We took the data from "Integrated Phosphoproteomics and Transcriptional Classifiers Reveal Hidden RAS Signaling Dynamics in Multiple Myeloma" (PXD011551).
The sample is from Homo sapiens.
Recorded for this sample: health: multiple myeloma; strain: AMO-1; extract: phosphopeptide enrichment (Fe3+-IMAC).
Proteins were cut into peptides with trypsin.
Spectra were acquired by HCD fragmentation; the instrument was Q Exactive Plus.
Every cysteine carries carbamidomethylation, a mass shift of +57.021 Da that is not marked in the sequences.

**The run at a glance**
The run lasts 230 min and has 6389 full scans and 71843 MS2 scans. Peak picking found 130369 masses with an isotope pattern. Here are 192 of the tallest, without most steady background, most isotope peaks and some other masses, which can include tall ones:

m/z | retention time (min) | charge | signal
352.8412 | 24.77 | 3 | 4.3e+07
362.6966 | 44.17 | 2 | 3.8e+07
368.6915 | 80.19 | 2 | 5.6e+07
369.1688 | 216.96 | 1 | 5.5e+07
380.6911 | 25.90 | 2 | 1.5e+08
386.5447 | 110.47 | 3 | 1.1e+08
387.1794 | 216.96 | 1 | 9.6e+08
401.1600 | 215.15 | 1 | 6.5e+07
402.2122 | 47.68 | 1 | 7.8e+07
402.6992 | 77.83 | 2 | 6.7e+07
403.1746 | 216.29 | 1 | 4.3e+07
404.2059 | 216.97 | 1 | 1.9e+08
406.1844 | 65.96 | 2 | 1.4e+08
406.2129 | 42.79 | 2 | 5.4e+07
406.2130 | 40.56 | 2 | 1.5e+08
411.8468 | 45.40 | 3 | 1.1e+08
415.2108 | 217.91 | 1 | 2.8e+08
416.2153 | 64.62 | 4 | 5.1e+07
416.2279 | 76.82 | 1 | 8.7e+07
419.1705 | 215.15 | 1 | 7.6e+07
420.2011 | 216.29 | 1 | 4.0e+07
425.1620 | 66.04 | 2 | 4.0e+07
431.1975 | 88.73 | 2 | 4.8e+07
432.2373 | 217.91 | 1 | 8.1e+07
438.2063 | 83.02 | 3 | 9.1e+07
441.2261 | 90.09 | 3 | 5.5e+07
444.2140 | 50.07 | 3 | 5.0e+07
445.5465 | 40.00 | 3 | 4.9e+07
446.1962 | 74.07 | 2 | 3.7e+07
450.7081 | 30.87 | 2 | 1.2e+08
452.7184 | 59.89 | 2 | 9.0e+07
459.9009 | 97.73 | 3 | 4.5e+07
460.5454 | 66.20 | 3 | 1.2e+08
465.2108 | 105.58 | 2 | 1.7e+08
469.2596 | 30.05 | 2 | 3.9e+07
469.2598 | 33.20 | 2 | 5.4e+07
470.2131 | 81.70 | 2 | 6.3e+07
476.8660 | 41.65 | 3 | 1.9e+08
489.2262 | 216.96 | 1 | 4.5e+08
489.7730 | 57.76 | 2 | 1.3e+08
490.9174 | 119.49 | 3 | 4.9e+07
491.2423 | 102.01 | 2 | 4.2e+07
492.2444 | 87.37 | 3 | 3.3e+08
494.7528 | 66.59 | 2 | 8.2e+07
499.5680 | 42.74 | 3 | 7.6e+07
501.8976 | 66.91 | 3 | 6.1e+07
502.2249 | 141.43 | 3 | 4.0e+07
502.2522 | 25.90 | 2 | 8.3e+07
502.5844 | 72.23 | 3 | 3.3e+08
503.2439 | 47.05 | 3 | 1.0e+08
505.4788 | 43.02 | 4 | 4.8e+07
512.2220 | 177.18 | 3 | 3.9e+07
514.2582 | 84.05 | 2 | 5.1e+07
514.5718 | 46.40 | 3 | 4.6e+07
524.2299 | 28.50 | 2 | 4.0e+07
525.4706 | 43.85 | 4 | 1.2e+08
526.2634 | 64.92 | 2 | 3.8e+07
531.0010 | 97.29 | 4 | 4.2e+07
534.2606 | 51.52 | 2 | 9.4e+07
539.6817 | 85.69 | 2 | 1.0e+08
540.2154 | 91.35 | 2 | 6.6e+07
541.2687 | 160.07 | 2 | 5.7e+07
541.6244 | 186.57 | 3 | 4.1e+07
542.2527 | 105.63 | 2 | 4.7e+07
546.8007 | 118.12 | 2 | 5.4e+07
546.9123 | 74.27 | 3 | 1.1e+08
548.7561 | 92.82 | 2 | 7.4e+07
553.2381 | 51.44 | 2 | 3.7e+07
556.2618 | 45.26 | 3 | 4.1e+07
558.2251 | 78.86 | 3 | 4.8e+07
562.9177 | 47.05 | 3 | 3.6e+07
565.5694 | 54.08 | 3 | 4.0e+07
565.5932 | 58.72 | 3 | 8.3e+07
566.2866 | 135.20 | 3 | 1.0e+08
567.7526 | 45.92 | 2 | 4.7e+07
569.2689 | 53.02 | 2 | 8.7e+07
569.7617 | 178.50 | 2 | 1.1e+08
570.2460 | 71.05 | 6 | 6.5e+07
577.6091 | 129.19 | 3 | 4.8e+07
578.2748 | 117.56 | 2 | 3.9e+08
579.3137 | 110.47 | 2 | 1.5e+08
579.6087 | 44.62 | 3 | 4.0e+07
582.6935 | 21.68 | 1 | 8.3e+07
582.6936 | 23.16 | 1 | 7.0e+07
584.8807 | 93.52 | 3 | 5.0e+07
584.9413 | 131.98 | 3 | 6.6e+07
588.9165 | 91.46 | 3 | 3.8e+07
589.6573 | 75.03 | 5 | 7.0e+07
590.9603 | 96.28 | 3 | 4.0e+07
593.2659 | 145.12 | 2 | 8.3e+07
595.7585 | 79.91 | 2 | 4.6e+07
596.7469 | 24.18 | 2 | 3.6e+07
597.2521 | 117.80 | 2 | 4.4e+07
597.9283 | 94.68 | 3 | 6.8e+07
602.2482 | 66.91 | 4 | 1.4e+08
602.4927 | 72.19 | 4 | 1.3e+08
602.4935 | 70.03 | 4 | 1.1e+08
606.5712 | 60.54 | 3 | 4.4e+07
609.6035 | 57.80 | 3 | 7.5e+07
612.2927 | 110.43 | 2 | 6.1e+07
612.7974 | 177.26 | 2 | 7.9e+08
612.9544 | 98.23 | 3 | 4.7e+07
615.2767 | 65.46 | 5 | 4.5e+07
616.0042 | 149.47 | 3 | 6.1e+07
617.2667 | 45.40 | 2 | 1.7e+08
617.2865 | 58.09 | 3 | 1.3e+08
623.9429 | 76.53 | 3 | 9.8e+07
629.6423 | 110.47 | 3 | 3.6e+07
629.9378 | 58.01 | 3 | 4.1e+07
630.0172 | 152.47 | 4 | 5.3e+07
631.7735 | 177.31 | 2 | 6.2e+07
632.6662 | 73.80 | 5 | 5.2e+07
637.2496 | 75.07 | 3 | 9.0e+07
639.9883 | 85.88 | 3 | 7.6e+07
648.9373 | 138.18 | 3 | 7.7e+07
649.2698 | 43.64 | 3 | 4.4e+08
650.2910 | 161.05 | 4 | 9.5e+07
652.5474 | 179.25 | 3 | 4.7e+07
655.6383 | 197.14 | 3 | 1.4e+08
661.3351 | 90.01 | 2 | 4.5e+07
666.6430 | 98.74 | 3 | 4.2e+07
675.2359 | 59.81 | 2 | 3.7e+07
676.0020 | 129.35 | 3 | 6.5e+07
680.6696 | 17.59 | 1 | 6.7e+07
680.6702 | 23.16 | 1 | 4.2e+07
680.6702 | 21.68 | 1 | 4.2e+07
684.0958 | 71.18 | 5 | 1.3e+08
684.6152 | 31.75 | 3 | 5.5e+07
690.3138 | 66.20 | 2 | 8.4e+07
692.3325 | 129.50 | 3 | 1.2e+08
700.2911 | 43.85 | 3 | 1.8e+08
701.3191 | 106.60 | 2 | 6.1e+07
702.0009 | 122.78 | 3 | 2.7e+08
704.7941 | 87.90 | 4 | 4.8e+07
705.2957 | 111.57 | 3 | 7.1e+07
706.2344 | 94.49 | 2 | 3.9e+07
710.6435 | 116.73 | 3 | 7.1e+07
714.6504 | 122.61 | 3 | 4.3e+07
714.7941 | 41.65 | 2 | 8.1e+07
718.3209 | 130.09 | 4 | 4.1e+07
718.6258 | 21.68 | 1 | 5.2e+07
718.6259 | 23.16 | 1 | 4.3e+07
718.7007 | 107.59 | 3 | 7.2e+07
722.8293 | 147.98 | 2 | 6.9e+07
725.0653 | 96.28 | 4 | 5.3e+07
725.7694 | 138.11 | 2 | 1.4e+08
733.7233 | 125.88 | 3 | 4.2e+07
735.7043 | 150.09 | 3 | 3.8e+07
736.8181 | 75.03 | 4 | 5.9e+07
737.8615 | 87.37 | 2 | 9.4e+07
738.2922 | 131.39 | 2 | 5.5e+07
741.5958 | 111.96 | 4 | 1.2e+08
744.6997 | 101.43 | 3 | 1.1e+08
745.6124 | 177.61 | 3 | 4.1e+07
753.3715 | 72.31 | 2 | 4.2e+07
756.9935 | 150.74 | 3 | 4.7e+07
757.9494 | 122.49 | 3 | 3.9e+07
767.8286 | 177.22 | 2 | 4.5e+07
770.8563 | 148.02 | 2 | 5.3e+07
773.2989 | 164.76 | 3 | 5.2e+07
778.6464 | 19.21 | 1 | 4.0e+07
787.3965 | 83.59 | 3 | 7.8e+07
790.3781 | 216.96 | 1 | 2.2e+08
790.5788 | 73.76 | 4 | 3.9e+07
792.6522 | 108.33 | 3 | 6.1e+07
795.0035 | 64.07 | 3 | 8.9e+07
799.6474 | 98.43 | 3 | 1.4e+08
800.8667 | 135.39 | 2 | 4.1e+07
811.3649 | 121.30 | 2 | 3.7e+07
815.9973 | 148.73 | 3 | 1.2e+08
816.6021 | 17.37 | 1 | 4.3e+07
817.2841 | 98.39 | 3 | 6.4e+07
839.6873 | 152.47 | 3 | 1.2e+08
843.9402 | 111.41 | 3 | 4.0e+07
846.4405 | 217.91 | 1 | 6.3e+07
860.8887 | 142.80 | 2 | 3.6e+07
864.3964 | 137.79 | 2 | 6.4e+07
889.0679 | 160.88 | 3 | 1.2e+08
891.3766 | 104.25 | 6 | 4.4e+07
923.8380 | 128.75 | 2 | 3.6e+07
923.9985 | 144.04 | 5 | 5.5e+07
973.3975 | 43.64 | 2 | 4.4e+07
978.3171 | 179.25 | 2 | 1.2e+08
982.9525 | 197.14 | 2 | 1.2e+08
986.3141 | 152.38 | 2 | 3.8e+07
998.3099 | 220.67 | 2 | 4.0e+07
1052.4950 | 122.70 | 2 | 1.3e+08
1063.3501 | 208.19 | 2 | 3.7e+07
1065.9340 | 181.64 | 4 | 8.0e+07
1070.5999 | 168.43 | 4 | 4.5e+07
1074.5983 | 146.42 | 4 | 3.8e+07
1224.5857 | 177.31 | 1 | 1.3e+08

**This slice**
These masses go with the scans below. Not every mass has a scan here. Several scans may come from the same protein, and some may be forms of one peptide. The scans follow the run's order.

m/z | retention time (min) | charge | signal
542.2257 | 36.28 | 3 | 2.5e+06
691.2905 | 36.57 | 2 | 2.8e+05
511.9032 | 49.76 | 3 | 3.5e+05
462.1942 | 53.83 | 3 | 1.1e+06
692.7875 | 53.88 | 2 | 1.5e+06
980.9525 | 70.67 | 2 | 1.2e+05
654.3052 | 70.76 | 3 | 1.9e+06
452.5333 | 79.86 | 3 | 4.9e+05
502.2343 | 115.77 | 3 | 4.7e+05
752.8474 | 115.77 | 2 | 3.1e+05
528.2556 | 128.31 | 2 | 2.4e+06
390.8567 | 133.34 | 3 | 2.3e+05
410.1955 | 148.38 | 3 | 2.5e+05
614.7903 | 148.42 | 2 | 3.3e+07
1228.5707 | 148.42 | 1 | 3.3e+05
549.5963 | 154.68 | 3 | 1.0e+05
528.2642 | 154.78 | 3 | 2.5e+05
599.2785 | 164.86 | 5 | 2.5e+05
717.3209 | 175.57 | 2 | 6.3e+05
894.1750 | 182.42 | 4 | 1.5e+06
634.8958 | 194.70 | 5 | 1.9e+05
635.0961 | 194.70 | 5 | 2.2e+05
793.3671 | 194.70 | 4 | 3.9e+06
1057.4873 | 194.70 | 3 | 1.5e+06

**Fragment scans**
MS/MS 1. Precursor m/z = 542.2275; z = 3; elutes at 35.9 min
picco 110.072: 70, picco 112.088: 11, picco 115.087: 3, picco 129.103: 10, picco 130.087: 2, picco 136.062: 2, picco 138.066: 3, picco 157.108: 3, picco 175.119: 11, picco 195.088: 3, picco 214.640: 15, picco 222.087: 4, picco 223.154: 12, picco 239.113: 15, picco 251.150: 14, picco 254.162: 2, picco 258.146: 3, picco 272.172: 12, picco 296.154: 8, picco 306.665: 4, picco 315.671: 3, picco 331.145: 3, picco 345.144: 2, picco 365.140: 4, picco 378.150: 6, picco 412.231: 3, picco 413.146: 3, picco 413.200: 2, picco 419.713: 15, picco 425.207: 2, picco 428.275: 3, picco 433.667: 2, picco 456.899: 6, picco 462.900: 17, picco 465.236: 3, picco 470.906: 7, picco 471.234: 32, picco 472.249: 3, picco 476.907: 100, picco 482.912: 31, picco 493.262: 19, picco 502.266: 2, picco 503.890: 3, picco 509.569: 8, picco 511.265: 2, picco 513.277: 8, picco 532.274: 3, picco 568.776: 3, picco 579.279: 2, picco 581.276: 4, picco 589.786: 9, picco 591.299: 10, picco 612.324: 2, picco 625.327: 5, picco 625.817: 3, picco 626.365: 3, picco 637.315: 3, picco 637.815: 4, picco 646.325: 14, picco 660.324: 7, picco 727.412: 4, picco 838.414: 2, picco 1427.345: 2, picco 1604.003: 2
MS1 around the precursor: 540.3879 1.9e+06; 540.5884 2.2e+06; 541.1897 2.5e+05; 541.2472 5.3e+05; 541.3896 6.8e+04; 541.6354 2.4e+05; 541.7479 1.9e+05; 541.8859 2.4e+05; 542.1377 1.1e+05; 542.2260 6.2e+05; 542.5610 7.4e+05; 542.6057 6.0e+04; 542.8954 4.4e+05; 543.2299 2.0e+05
Match: HLDRS(ph)PES(ph)DRPR - 0.99
Source protein: RNA-binding protein 15 (RBM15, Q96T37)
Fragment matches: 110.072 is imm. H | 112.088 is imm. R-NH3 | 157.108 is y(1)-H2O | 175.119 is y(1) | 214.640 is y(3) 2+ | 223.154 is a(2) | 251.150 is b(2) | 254.162 is y(2)-H2O | 272.172 is y(2) | 296.154 is b(5)-H3PO4 2+ | 306.665 is y(5)-H3PO4 2+ | 345.144 is b(5) 2+ | 419.713 is y(7)-H3PO4 2+ | 428.275 is y(3) | 509.569 is parent-H3PO4 3+ | 591.299 is b(5)-H3PO4 | 612.324 is y(5)-H3PO4 | 838.414 is y(7)-H3PO4

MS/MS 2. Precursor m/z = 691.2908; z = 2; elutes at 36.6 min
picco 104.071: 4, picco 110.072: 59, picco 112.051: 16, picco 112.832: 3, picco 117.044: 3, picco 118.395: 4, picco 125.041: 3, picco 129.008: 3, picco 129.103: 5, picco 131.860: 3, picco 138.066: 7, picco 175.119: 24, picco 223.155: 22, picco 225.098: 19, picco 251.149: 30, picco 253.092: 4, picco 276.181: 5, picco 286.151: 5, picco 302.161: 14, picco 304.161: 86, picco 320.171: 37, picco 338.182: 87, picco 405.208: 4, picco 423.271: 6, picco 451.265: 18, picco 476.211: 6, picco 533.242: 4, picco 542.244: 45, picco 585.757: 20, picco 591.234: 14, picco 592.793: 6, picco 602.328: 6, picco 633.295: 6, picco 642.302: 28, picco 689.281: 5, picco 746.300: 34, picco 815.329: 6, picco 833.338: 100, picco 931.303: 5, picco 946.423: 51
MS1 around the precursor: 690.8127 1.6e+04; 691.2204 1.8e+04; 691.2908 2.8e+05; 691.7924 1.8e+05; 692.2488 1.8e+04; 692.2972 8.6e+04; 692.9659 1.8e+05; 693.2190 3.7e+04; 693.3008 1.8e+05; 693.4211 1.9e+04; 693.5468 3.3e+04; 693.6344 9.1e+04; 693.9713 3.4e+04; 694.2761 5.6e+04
Match: ISHLSGSGS(ph)GDER - 0.50 or ISHLSGS(ph)GSGDER - 0.45
Same sequence; the site is what is uncertain.
Source protein: RNA-binding protein 15 (RBM15, Q96T37)
Fragment matches, assuming the first: 110.072 is imm. H | 175.119 is y(1) | 223.155 is internal HL-CO | 225.098 is internal SH | 251.149 is internal HL | 286.151 is y(2)-H2O | 304.161 is y(2) | 320.171 is b(3)-H2O | 338.182 is b(3) | 423.271 is a(4) | 451.265 is b(4) | 476.211 is y(4) | 542.244 is y(11)-H3PO4 2+ | 585.757 is y(12)-H3PO4 2+ | 591.234 is y(11) 2+ | 642.302 is parent-H3PO4 2+ | 689.281 is y(7)-H3PO4 | 746.300 is y(8)-H3PO4 | 833.338 is y(9)-H3PO4 | 931.303 is y(9) | 946.423 is y(10)-H3PO4

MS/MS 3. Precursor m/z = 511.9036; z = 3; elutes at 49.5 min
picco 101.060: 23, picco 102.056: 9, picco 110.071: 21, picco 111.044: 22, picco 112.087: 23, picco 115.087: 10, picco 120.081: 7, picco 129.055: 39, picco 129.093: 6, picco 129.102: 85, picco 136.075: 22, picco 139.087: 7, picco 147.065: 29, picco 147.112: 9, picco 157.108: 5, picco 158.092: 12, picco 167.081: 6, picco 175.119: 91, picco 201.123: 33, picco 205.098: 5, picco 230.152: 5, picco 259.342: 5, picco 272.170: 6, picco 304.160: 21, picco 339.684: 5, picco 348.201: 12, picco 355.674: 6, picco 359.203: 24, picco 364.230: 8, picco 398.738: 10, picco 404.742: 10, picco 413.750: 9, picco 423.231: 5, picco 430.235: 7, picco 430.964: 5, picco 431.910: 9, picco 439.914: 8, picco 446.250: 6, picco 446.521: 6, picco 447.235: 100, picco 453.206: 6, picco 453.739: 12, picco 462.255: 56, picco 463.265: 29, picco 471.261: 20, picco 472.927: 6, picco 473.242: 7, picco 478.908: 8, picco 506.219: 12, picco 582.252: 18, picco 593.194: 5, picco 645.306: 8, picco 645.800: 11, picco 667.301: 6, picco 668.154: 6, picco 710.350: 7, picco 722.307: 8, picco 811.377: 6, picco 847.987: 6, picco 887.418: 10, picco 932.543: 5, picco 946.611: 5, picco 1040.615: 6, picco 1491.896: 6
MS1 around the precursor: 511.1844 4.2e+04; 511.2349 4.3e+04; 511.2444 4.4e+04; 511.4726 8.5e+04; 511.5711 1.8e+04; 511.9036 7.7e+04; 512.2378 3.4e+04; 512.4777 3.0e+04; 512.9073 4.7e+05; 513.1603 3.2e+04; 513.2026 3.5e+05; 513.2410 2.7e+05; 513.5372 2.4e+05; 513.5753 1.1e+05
Match: KQSEGLT(ph)KEYDR - 0.90 or KQS(ph)EGLTKEYDR - 0.05
Same sequence; the site is what is uncertain.
Source protein: B-cell receptor-associated protein 31 (BCAP31, P51572)
Fragment matches, assuming the first: 102.056 is imm. E | 112.087 is imm. R-NH3 | 136.075 is imm. Y | 157.108 is y(1)-H2O | 158.092 is y(1)-NH3 | 175.119 is y(1) | 355.674 is y(5) 2+ | 453.206 is y(3) | 453.739 is y(7)-H3PO4 2+ | 473.242 is b(4) | 506.219 is parent-NH3 3+ | 582.252 is y(4) | 710.350 is y(5)

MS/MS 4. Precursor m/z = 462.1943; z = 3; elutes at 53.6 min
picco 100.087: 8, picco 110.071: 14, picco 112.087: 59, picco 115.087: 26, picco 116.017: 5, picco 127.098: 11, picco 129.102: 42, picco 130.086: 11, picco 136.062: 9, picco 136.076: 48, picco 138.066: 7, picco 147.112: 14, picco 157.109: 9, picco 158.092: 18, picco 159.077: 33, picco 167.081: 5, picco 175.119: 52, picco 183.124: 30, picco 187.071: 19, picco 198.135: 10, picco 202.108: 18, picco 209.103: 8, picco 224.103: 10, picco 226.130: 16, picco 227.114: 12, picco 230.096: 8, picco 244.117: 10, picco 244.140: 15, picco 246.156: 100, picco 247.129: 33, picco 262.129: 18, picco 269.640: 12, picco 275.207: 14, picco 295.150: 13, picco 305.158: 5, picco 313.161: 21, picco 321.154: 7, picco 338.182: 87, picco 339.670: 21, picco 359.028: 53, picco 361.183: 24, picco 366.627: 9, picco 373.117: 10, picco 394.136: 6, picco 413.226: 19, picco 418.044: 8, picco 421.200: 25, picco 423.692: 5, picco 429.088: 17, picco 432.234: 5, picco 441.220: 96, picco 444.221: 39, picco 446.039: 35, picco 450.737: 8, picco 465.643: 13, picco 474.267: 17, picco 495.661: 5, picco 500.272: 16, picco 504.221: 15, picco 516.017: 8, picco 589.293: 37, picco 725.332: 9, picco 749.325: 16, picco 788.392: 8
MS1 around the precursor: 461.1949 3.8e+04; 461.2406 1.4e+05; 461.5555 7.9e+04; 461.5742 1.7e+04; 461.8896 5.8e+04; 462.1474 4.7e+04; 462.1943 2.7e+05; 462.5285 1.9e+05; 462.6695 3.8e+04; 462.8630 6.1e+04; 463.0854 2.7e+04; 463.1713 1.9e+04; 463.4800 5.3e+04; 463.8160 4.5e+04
Match: SRS(ph)QPCDLDAR - 0.95
Source protein: Protein FAM53C (FAM53C, Q9NYF3)
Fragment matches: 112.087 is imm. R-NH3 | 157.109 is y(1)-H2O | 158.092 is y(1)-NH3 | 175.119 is y(1) | 226.130 is b(2)-H2O | 227.114 is b(2)-NH3 | 244.140 is b(2) | 246.156 is y(2) | 269.640 is b(5)-H3PO4 2+ | 295.150 is y(5) 2+ | 313.161 is b(3)-H3PO4 | 361.183 is y(3) | 373.117 is internal PCD | 423.692 is y(7) 2+ | 441.220 is b(4)-H3PO4 | 474.267 is y(4) | 589.293 is y(5) | 749.325 is y(6)

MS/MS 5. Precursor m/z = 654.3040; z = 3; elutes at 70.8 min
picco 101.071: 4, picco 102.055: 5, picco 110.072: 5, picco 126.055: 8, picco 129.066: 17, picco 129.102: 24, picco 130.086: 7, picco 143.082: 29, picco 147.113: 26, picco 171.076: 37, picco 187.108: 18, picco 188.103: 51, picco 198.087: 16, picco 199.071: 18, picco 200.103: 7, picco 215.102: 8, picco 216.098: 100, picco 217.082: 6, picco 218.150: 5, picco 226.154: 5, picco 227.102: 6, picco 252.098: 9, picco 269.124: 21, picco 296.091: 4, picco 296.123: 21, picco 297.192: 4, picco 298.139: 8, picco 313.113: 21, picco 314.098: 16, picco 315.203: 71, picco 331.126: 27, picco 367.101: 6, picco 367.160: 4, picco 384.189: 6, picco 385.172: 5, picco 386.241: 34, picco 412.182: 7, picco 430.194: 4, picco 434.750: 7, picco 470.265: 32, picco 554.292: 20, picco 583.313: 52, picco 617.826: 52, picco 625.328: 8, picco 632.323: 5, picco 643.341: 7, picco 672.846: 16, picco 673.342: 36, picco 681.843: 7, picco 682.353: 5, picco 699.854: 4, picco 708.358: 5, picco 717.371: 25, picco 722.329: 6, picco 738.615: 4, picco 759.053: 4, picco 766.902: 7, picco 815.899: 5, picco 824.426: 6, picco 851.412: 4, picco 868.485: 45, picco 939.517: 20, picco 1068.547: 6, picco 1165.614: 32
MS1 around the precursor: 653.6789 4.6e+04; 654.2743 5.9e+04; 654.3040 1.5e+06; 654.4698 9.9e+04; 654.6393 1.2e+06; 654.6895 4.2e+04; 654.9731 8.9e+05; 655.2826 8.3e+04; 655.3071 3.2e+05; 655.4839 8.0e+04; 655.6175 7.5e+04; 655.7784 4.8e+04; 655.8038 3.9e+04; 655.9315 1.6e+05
Match: NTDVAQS(ph)PEAPKQEAPAK - 0.99
Source protein: Ribosome-binding protein 1 (RRBP1, Q9P2E9)
Fragment matches: 101.071 is imm. Q | 102.055 is imm. E | 129.102 is y(1)-H2O | 130.086 is y(1)-NH3 | 147.113 is y(1) | 187.108 is internal DV-CO | 188.103 is a(2) | 198.087 is b(2)-H2O | 199.071 is b(2)-NH3 | 200.103 is internal AQ | 215.102 is internal DV | 216.098 is b(2) | 217.082 is internal TD | 218.150 is y(2) | 226.154 is internal PK | 227.102 is internal PE | 297.192 is y(3)-H2O | 298.139 is internal PEA | 313.113 is b(3)-H2O | 314.098 is b(3)-NH3 | 315.203 is y(3) | 331.126 is b(3) | 367.101 is internal AQS(ph) | 386.241 is y(4) | 412.182 is b(4)-H2O | 430.194 is b(4) | 434.750 is y(8) 2+ | 470.265 is y(9) 2+ | 554.292 is internal PKQEA | 583.313 is y(11) 2+ | 617.826 is y(12)-H3PO4 2+ | 625.328 is y(6)-H2O | 643.341 is y(6) | 681.843 is y(13)-H3PO4 2+ | 717.371 is y(14)-H3PO4 2+ | 722.329 is y(13)-NH3 2+ | 766.902 is y(15)-H3PO4 2+ | 815.899 is y(15) 2+ | 824.426 is y(16)-H3PO4 2+ | 868.485 is y(8) | 939.517 is y(9) | 1165.614 is y(11)

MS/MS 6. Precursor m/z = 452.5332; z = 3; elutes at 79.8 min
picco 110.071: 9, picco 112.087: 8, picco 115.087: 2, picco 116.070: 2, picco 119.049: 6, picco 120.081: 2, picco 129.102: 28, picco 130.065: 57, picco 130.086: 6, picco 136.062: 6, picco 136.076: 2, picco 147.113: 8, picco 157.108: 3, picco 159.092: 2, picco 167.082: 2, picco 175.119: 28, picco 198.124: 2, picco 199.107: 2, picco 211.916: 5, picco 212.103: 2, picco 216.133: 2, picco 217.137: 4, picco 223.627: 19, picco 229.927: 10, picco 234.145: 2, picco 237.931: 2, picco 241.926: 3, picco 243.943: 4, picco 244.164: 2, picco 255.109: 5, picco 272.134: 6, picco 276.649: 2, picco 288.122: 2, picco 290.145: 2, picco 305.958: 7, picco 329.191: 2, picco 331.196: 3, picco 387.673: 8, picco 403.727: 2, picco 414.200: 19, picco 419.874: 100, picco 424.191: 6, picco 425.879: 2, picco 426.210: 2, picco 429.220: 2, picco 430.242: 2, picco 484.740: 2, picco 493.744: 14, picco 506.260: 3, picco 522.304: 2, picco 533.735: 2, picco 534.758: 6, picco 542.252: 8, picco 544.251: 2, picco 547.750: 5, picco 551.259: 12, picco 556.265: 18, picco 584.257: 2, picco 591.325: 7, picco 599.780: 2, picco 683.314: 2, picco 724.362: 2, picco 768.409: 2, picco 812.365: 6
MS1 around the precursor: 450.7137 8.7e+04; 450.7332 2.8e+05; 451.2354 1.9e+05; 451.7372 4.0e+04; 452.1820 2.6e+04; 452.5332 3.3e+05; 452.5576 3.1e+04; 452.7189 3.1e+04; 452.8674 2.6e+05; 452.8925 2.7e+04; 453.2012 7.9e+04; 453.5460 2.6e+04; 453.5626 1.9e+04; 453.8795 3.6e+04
Match: RDGWS(ph)LDRDR - 0.99
Source protein: RNA-binding protein 15 (RBM15, Q96T37)
Fragment matches: 112.087 is imm. R-NH3 | 157.108 is y(1)-H2O | 159.092 is imm. W | 175.119 is y(1) | 223.627 is y(3) 2+ | 255.109 is b(2)-NH3 | 272.134 is b(2) | 290.145 is y(2) | 419.874 is parent-H3PO4 3+ | 429.220 is y(3)-NH3 | 484.740 is b(8)-H3PO4 2+ | 493.744 is y(8)-H3PO4 2+ | 542.252 is b(9)-H3PO4 2+ | 544.251 is y(4)-NH3 | 551.259 is y(9)-H3PO4 2+ | 584.257 is b(5)-H3PO4 | 812.365 is b(7)-H3PO4

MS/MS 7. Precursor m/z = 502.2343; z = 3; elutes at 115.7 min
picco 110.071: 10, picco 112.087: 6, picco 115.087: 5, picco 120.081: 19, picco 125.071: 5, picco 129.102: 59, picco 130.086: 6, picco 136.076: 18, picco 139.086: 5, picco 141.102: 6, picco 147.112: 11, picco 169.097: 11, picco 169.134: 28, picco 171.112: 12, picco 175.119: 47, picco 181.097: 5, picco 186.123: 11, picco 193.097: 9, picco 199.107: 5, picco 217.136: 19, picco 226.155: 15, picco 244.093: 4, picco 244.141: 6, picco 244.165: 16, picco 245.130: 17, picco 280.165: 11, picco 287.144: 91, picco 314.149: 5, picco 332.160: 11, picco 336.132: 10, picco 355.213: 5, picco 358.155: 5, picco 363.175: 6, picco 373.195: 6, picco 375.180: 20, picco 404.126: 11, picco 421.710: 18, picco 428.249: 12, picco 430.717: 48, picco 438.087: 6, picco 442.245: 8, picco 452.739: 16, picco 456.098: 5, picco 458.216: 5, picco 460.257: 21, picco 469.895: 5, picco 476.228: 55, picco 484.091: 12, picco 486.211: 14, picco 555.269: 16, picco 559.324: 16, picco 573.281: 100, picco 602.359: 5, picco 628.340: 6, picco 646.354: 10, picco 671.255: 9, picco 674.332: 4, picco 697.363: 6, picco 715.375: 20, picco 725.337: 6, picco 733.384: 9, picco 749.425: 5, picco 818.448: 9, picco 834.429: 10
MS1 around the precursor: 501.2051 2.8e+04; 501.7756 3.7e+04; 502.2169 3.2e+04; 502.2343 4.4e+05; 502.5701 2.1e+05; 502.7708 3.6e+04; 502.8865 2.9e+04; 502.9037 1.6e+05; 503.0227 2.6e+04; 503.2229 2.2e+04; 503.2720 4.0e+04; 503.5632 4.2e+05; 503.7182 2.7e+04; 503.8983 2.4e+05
Match: KPFSVSSTPTMS(ph)R - 0.95
Source protein: TATA element modulatory factor (TMF1, P82094)
Fragment matches: 112.087 is imm. R-NH3 | 120.081 is imm. F | 171.112 is internal TP-CO | 175.119 is y(1) | 181.097 is internal TP-H2O | 199.107 is internal TP | 226.155 is b(2) | 244.141 is y(2)-H3PO4 | 245.130 is internal PF | 280.165 is b(5) 2+ | 287.144 is y(5)-H3PO4 2+ | 314.149 is internal PFS-H2O | 332.160 is internal PFS | 336.132 is y(5) 2+ | 355.213 is b(3)-H2O | 375.180 is y(3)-H3PO4 | 442.245 is b(4)-H2O | 460.257 is b(4) | 476.228 is y(4)-H3PO4 | 559.324 is b(5) | 573.281 is y(5)-H3PO4 | 628.340 is b(6)-H2O | 646.354 is b(6) | 671.255 is y(5) | 674.332 is y(6)-H3PO4 | 715.375 is b(7)-H2O | 733.384 is b(7) | 834.429 is b(8)

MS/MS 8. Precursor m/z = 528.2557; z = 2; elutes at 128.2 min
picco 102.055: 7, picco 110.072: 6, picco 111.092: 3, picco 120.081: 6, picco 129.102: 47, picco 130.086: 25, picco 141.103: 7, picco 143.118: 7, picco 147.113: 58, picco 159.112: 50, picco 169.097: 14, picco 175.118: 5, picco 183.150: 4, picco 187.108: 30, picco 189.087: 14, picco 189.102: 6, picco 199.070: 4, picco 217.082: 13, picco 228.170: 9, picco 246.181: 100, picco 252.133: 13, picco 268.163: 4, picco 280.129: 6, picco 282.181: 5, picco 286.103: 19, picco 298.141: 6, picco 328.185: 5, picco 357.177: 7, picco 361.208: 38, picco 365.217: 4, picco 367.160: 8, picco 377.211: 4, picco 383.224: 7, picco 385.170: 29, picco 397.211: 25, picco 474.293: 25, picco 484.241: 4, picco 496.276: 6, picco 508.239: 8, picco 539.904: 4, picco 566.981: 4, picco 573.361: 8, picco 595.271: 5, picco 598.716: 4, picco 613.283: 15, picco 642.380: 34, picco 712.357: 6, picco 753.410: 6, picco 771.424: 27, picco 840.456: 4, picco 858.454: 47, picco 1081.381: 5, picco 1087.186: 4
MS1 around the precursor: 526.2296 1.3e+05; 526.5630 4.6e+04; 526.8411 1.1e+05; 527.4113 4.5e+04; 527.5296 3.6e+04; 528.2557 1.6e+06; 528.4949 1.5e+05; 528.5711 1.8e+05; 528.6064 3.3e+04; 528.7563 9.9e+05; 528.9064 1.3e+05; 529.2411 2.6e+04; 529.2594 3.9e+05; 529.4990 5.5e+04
Match: VSES(ph)VIDVK - 0.98
Source protein: TATA element modulatory factor (TMF1, P82094)
Fragment matches: 102.055 is imm. E | 129.102 is y(1)-H2O | 130.086 is y(1)-NH3 | 147.113 is y(1) | 159.112 is a(2) | 169.097 is b(2)-H2O | 187.108 is b(2) | 189.087 is internal SE-CO | 199.070 is internal SE-H2O | 217.082 is internal SE | 228.170 is y(2)-H2O | 246.181 is y(2) | 298.141 is b(3)-H2O | 328.185 is internal VID | 361.208 is y(3) | 385.170 is b(4)-H3PO4 | 474.293 is y(4) | 484.241 is b(5)-H3PO4 | 573.361 is y(5) | 642.380 is y(6)-H3PO4 | 712.357 is b(7)-H3PO4 | 771.424 is y(7)-H3PO4 | 858.454 is y(8)-H3PO4

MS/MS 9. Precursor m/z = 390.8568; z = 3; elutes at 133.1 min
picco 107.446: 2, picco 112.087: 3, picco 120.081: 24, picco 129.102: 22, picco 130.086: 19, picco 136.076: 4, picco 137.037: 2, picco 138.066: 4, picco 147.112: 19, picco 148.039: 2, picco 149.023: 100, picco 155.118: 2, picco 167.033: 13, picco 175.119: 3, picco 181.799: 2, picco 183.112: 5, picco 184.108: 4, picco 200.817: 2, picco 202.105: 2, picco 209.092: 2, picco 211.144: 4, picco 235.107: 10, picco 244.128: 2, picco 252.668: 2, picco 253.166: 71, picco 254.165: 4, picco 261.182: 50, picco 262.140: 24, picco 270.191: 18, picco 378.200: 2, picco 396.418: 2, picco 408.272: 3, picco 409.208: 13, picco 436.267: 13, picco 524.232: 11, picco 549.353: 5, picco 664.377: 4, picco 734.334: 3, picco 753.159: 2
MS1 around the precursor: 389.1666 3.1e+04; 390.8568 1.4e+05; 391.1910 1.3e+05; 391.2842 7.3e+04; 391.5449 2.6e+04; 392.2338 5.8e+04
Match: LRPS(ph)LDFDK - 0.98
Source protein: Protein FAM53C (FAM53C, Q9NYF3)
Fragment matches: 112.087 is imm. R-NH3 | 120.081 is imm. F | 129.102 is y(1)-H2O | 130.086 is y(1)-NH3 | 147.112 is y(1) | 175.119 is b(3)-H2O 2+ | 244.128 is y(2)-H2O | 253.166 is b(2)-NH3 | 262.140 is y(2) | 270.191 is b(2) | 409.208 is y(3) | 436.267 is b(4)-H3PO4 | 524.232 is y(4) | 549.353 is b(5)-H3PO4 | 664.377 is b(6)-H3PO4

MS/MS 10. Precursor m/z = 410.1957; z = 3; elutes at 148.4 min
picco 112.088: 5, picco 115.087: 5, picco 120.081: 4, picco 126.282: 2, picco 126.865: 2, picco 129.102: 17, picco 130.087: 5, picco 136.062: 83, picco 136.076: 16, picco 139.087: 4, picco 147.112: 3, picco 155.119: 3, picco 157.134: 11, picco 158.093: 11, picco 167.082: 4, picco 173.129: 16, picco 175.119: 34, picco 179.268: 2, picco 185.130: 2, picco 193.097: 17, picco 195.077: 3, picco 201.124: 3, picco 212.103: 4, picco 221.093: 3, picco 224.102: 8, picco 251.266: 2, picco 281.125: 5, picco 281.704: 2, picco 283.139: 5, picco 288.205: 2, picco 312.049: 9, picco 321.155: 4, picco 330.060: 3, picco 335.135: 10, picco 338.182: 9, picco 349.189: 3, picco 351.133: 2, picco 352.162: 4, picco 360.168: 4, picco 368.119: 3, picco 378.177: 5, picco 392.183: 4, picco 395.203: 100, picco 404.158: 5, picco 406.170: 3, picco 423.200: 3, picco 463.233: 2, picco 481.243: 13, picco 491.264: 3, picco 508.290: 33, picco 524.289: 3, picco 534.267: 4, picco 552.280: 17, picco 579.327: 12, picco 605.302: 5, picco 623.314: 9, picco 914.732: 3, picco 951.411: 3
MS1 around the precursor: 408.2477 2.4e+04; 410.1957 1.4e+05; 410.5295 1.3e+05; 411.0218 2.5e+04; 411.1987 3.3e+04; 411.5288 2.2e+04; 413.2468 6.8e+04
Match: SLS(ph)PGGAALGYR - 0.95
Source protein: RNA-binding protein 15 (RBM15, Q96T37)
Fragment matches: 112.088 is imm. R-NH3 | 136.076 is imm. Y | 157.134 is internal AL-CO | 158.093 is y(1)-NH3 | 173.129 is a(2) | 175.119 is y(1) | 185.130 is internal AL | 193.097 is internal GY-CO | 201.124 is b(2) | 212.103 is internal PGG | 221.093 is internal GY | 283.139 is internal PGGA | 321.155 is y(2)-NH3 | 338.182 is y(2) | 368.119 is b(3) | 378.177 is y(3)-NH3 | 395.203 is y(3) | 481.243 is b(6)-H3PO4 | 491.264 is y(4)-NH3 | 508.290 is y(4) | 552.280 is b(7)-H3PO4 | 579.327 is y(5) | 623.314 is b(8)-H3PO4

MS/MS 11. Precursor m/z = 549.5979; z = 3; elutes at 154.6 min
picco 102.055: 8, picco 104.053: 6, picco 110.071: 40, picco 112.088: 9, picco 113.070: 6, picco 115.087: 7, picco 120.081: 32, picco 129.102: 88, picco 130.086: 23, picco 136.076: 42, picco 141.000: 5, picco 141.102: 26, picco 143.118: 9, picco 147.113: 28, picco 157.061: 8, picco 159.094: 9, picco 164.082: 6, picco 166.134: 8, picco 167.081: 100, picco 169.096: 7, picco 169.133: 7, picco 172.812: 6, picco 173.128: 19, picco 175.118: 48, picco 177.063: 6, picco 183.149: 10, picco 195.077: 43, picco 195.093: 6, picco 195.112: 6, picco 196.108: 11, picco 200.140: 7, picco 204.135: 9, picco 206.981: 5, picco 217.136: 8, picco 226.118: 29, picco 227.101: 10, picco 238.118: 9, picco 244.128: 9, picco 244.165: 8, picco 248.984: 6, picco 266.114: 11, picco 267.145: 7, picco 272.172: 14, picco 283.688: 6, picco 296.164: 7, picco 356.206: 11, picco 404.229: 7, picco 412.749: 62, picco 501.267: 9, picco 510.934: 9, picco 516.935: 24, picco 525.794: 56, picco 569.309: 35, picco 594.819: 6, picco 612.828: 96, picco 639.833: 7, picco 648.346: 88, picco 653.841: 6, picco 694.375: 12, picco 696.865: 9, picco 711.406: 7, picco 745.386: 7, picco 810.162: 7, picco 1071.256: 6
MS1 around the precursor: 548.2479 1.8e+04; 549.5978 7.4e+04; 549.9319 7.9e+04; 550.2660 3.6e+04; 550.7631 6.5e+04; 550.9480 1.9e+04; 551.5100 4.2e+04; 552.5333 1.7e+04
Match: SS(ph)PASSPELPWRPR - 0.65 or S(ph)SPASSPELPWRPR - 0.25
Same sequence; the site is what is uncertain.
Source protein: Protein FAM53C (FAM53C, Q9NYF3)
Fragment matches, assuming the first: 102.055 is imm. E | 112.088 is imm. R-NH3 | 141.102 is internal PA-CO | 157.061 is b(2)-H3PO4 | 159.094 is imm. W | 169.096 is internal PA | 175.118 is y(1) | 227.101 is internal PE | 272.172 is y(2) | 356.206 is y(5) 2+ | 404.229 is y(6)-NH3 2+ | 412.749 is y(6) 2+ | 516.935 is parent-H3PO4 3+ | 525.794 is y(8) 2+ | 569.309 is y(9) 2+ | 612.828 is y(10) 2+ | 639.833 is y(11)-NH3 2+ | 648.346 is y(11) 2+ | 694.375 is y(5)-NH3 | 696.865 is y(12) 2+ | 711.406 is y(5)

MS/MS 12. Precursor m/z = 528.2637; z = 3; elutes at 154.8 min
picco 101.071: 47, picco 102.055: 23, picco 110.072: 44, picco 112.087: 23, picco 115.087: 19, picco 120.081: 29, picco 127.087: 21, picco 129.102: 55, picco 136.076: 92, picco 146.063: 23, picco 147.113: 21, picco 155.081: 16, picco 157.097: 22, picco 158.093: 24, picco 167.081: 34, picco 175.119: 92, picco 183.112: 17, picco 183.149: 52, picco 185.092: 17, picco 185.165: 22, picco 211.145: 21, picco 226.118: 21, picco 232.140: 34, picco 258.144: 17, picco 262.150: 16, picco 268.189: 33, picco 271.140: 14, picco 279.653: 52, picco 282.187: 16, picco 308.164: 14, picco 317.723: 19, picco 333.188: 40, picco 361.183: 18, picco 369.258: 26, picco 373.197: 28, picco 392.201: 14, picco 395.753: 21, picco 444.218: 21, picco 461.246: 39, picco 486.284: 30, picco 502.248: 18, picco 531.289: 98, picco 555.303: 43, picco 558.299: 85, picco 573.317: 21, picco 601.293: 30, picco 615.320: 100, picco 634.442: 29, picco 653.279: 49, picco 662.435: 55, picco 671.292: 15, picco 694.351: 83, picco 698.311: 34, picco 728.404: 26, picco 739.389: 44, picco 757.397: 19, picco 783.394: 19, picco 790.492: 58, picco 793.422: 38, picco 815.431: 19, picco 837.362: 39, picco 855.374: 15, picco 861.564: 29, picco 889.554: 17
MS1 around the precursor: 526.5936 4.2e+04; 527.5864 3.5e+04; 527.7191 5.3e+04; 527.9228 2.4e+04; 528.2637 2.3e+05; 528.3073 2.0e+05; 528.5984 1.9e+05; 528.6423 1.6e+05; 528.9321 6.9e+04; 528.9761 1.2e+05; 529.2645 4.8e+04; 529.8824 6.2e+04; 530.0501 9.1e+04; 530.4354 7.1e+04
Match: RFS(ph)LSPSLGPQASR - 0.95
Source protein: Protein FAM53C (FAM53C, Q9NYF3)
Fragment matches: 101.071 is imm. Q | 112.087 is imm. R-NH3 | 120.081 is imm. F | 158.093 is y(1)-NH3 | 175.119 is y(1) | 258.144 is internal SLG | 262.150 is y(2) | 271.140 is y(5)-NH3 2+ | 279.653 is y(5) 2+ | 308.164 is y(6) 2+ | 333.188 is y(3) | 373.197 is b(3)-H3PO4 | 444.218 is y(4)-NH3 | 461.246 is y(4) | 486.284 is b(4)-H3PO4 | 558.299 is y(5) | 573.317 is b(5)-H3PO4 | 615.320 is y(6) | 653.279 is b(5)-H2O | 671.292 is b(5) | 728.404 is y(7) | 757.397 is b(7)-H3PO4 | 815.431 is y(8) | 837.362 is b(7)-H2O | 855.374 is b(7)

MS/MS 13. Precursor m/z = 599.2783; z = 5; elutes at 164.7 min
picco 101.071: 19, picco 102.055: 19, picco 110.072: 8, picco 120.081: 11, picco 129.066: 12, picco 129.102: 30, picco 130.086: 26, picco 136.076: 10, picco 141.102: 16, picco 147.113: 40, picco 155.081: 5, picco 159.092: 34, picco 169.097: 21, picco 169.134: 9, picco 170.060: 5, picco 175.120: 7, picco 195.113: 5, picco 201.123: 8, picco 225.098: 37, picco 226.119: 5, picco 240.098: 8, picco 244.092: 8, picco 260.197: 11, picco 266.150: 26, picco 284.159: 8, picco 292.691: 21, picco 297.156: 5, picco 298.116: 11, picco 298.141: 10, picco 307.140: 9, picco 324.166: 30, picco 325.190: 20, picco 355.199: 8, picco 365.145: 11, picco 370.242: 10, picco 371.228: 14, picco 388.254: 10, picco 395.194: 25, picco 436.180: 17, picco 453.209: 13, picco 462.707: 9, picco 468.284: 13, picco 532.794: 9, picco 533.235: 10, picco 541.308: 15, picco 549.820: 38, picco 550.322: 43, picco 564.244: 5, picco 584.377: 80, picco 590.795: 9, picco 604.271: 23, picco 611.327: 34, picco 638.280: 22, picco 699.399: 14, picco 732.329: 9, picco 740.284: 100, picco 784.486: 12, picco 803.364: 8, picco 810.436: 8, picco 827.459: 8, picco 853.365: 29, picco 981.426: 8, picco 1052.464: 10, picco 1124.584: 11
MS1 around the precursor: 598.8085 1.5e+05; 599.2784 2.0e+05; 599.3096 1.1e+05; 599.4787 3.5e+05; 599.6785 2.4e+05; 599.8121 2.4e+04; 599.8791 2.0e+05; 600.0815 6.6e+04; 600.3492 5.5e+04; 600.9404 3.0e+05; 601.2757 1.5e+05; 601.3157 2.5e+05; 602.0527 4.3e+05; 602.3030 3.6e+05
Match: SHVEDGDIAGAPASS(ph)PEAPPAEQDPVQLK - 0.75 or SHVEDGDIAGAPAS(ph)SPEAPPAEQDPVQLK - 0.20
Same sequence; the site is what is uncertain.
Source protein: Ribosome-binding protein 1 (RRBP1, Q9P2E9)
Fragment matches, assuming the first: 101.071 is imm. Q | 102.055 is imm. E | 110.072 is imm. H | 129.066 is internal AG | 129.102 is y(1)-H2O | 130.086 is y(1)-NH3 | 141.102 is internal AP-CO | 147.113 is y(1) | 169.097 is internal AP | 195.113 is internal PP | 225.098 is b(2) | 226.119 is internal GAP | 244.092 is internal QD | 260.197 is y(2) | 266.150 is internal APP | 292.691 is y(5) 2+ | 297.156 is internal AGAP | 298.141 is internal PEA | 324.166 is b(3) | 325.190 is internal PVQ | 370.242 is y(3)-H2O | 371.228 is y(3)-NH3 | 388.254 is y(3) | 395.194 is internal PEAP | 453.209 is b(4) | 462.707 is b(9) 2+ | 584.377 is y(5) | 611.327 is y(11) 2+ | 638.280 is internal PPAEQD | 699.399 is y(6) | 740.284 is b(7) | 810.436 is y(7)-NH3 | 827.459 is y(7) | 853.365 is b(8) | 981.426 is b(10) | 1052.464 is b(11) | 1124.584 is y(10)

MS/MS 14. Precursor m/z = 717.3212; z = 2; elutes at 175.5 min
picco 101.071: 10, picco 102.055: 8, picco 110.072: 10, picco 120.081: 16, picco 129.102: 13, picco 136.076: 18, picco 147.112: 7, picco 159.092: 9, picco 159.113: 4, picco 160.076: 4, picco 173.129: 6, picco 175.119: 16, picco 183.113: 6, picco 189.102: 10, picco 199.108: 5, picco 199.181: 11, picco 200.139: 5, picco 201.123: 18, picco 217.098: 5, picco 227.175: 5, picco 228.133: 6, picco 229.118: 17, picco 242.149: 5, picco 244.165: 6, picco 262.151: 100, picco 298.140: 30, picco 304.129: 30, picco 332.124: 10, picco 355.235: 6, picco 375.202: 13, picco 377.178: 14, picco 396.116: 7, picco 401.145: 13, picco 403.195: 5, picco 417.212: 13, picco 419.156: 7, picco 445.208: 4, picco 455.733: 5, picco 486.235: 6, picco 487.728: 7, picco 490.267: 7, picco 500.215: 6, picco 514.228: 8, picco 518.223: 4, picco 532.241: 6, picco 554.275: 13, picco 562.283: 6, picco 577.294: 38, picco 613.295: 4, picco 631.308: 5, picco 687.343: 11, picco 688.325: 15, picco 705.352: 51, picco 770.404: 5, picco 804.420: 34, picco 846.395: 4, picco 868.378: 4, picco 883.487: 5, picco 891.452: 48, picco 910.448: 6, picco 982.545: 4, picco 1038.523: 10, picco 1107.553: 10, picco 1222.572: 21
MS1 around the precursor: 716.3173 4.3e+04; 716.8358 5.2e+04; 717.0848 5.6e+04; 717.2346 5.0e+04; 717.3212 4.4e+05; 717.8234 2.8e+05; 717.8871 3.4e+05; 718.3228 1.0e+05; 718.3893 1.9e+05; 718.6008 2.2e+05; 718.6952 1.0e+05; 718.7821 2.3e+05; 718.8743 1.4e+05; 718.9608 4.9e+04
Match: IDS(ph)FSVQSLDSR - 0.99
Source protein: TATA element modulatory factor (TMF1, P82094)
Fragment matches: 101.071 is imm. Q | 120.081 is imm. F | 175.119 is y(1) | 200.139 is internal VQ-CO | 201.123 is a(2) | 228.133 is internal VQ | 229.118 is b(2) | 262.151 is y(2) | 298.140 is b(3)-H3PO4 | 377.178 is y(3) | 396.116 is b(3) | 445.208 is b(4)-H3PO4 | 490.267 is y(4) | 532.241 is b(5)-H3PO4 | 554.275 is y(10)-H3PO4 2+ | 577.294 is y(5) | 631.308 is b(6)-H3PO4 | 687.343 is y(6)-H2O | 688.325 is y(6)-NH3 | 705.352 is y(6) | 804.420 is y(7) | 846.395 is b(8)-H3PO4 | 891.452 is y(8) | 1038.523 is y(9) | 1222.572 is y(11)-H3PO4

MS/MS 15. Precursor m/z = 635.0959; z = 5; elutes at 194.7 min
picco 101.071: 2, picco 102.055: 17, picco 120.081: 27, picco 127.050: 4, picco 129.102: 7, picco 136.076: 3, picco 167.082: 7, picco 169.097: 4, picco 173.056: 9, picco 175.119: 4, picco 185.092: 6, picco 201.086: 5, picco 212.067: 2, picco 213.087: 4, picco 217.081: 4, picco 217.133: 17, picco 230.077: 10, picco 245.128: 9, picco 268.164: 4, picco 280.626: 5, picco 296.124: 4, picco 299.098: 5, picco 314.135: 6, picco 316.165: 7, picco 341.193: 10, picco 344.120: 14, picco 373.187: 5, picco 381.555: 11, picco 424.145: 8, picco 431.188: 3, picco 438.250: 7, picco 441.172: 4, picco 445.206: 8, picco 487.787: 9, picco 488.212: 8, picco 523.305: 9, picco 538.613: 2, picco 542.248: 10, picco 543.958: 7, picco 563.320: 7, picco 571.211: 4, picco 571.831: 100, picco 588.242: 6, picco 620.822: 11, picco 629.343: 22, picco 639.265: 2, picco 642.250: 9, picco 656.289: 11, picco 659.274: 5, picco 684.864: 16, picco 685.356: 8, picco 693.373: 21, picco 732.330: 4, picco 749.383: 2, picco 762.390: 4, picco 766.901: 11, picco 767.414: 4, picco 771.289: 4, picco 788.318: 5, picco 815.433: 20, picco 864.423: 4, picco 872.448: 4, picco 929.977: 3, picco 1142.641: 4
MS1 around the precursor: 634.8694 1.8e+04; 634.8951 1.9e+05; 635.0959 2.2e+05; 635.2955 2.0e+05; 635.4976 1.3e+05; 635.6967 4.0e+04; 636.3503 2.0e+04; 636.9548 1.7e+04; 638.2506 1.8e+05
Match: DGGNPFAEPSELDNPFQDPAVIQHRPS(ph)R selected as M+1 - 0.99
Source protein: Secretory carrier-associated membrane protein 3 (SCAMP3, O14828)
Fragment matches: 101.071 is imm. Q | 102.055 is imm. E | 120.081 is imm. F | 167.082 is internal PS-H2O | 169.097 is internal PA | 173.056 is b(2) | 175.119 is y(1) | 185.092 is internal PS | 201.086 is internal AE | 212.067 is b(3)-H2O | 213.087 is internal DP | 217.081 is internal SE | 217.133 is internal PF-CO | 230.077 is b(3) | 245.128 is internal PF | 268.164 is internal PAV | 296.124 is internal EPS-H2O | 314.135 is internal EPS | 316.165 is internal PFA | 341.193 is y(3)-H3PO4 | 344.120 is b(4) | 373.187 is internal PFQ | 424.145 is b(5)-NH3 | 438.250 is y(7)-H3PO4 2+ | 441.172 is b(5) | 445.206 is internal PFAE | 487.787 is y(8)-H3PO4 2+ | 488.212 is internal PFQD | 523.305 is y(9)-H3PO4 2+ | 542.248 is internal PSELD | 571.211 is b(6)-NH3 | 571.831 is y(10)-H3PO4 2+ | 588.242 is b(6) | 620.822 is y(10) 2+ | 629.343 is y(11)-H3PO4 2+ | 642.250 is b(7)-NH3 | 656.289 is internal PSELDN | 659.274 is b(7) | 693.373 is y(12)-H3PO4 2+ | 732.330 is y(5) | 766.901 is y(13)-H3PO4 2+ | 771.289 is b(8)-NH3 | 788.318 is b(8) | 815.433 is y(14)-H3PO4 2+ | 864.423 is y(14) 2+ | 872.448 is y(15)-H3PO4 2+ | 929.977 is y(16)-H3PO4 2+

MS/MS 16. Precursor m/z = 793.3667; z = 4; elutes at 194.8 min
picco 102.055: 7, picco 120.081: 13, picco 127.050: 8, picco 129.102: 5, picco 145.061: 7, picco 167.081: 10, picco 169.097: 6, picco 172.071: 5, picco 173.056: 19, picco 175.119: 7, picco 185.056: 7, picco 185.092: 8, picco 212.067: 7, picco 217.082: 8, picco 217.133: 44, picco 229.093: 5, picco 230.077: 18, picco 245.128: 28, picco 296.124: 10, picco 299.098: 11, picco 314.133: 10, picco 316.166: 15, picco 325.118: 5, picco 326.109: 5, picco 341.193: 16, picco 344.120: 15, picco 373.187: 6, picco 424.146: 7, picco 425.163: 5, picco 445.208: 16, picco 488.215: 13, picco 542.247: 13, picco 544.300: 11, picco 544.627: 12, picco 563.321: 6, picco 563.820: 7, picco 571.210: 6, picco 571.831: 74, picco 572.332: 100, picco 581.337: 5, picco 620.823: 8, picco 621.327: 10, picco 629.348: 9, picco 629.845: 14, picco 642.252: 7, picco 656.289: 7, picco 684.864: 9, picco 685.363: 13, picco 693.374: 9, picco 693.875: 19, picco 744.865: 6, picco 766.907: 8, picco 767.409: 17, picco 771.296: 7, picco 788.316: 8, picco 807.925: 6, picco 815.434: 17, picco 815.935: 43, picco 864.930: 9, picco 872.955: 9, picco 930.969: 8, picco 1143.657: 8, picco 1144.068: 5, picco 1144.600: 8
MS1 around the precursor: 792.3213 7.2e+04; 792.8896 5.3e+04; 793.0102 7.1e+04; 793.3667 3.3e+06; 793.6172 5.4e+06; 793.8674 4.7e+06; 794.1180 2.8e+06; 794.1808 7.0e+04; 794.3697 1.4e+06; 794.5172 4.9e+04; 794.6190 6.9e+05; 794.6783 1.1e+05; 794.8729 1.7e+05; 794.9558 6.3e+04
Match: DGGNPFAEPSELDNPFQDPAVIQHRPS(ph)R - 0.90
Source protein: Secretory carrier-associated membrane protein 3 (SCAMP3, O14828)
Fragment matches: 102.055 is imm. E | 120.081 is imm. F | 145.061 is a(2) | 173.056 is b(2) | 175.119 is y(1) | 212.067 is b(3)-H2O | 229.093 is internal GGN | 230.077 is b(3) | 296.124 is internal EPS-H2O | 314.133 is internal EPS | 316.166 is internal PFA | 326.109 is b(4)-H2O | 341.193 is y(3)-H3PO4 | 344.120 is b(4) | 373.187 is internal PFQ | 424.146 is b(5)-NH3 | 445.208 is internal PFAE | 488.215 is internal PFQD | 542.247 is internal PSELD | 571.210 is b(6)-NH3 | 571.831 is y(10)-H3PO4 2+ | 572.332 is y(10)-H3PO4 2+ isotope | 620.823 is y(10) 2+ | 621.327 is y(10) 2+ isotope | 629.348 is y(11)-H3PO4 2+ | 629.845 is y(11)-H3PO4 2+ isotope | 642.252 is b(7)-NH3 | 656.289 is internal PSELDN | 693.374 is y(12)-H3PO4 2+ | 766.907 is y(13)-H3PO4 2+ | 771.296 is b(8)-NH3 | 788.316 is b(8) | 815.434 is y(14)-H3PO4 2+

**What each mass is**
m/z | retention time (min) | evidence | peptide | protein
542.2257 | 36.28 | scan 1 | HLDRS(ph)PES(ph)DRPR | RBM15
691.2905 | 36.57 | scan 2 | ISHLSGSGS(ph)GDER (site uncertain) | RBM15
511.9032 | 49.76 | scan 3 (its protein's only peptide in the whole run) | KQSEGLT(ph)KEYDR (site uncertain) | BCAP31 (rests on one peptide)
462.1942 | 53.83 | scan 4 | SRS(ph)QPCDLDAR | FAM53C
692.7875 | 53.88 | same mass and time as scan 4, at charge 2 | SRS(ph)QPCDLDAR | FAM53C
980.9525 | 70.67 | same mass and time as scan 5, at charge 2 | NTDVAQS(ph)PEAPKQEAPAK | RRBP1
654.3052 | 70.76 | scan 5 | NTDVAQS(ph)PEAPKQEAPAK | RRBP1
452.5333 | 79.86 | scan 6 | RDGWS(ph)LDRDR | RBM15
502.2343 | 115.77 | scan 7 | KPFSVSSTPTMS(ph)R | TMF1
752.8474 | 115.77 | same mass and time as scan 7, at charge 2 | KPFSVSSTPTMS(ph)R | TMF1
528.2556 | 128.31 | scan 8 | VSES(ph)VIDVK | TMF1
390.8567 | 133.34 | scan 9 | LRPS(ph)LDFDK | FAM53C
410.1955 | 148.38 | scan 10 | SLS(ph)PGGAALGYR | RBM15
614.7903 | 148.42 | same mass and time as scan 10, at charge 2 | SLS(ph)PGGAALGYR | RBM15
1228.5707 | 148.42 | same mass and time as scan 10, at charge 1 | SLS(ph)PGGAALGYR | RBM15
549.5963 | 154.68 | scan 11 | SS(ph)PASSPELPWRPR (site uncertain) | FAM53C
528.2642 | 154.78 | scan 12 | RFS(ph)LSPSLGPQASR | FAM53C
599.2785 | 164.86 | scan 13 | SHVEDGDIAGAPASS(ph)PEAPPAEQDPVQLK (site uncertain) | RRBP1
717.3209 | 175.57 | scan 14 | IDS(ph)FSVQSLDSR | TMF1
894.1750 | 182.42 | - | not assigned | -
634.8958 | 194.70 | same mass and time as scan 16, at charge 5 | DGGNPFAEPSELDNPFQDPAVIQHRPS(ph)R | SCAMP3
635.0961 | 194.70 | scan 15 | DGGNPFAEPSELDNPFQDPAVIQHRPS(ph)R selected as M+1 | SCAMP3
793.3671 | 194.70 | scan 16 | DGGNPFAEPSELDNPFQDPAVIQHRPS(ph)R | SCAMP3
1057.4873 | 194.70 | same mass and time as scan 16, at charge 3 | DGGNPFAEPSELDNPFQDPAVIQHRPS(ph)R | SCAMP3

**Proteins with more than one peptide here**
- Scans 1, 2, 6 and 10: 4 peptides of RNA-binding protein 15 (RBM15, Q96T37). These scans cover residues 204-216, 292-303, 618-627 and 652-663 of its 977 residues.
- Scans 4, 9, 11 and 12: 4 peptides of Protein FAM53C (FAM53C, Q9NYF3). These scans cover residues 230-243, 250-263, 271-281 and 296-304 of its 392 residues.
- Scans 5 and 13: 2 peptides of Ribosome-binding protein 1 (RRBP1, Q9P2E9). These scans cover residues 609-626 and 1263-1291 of its 1410 residues.
- Scans 7, 8 and 14: 3 peptides of TATA element modulatory factor (TMF1, P82094). These scans cover residues 196-204, 326-337 and 922-934 of its 1093 residues.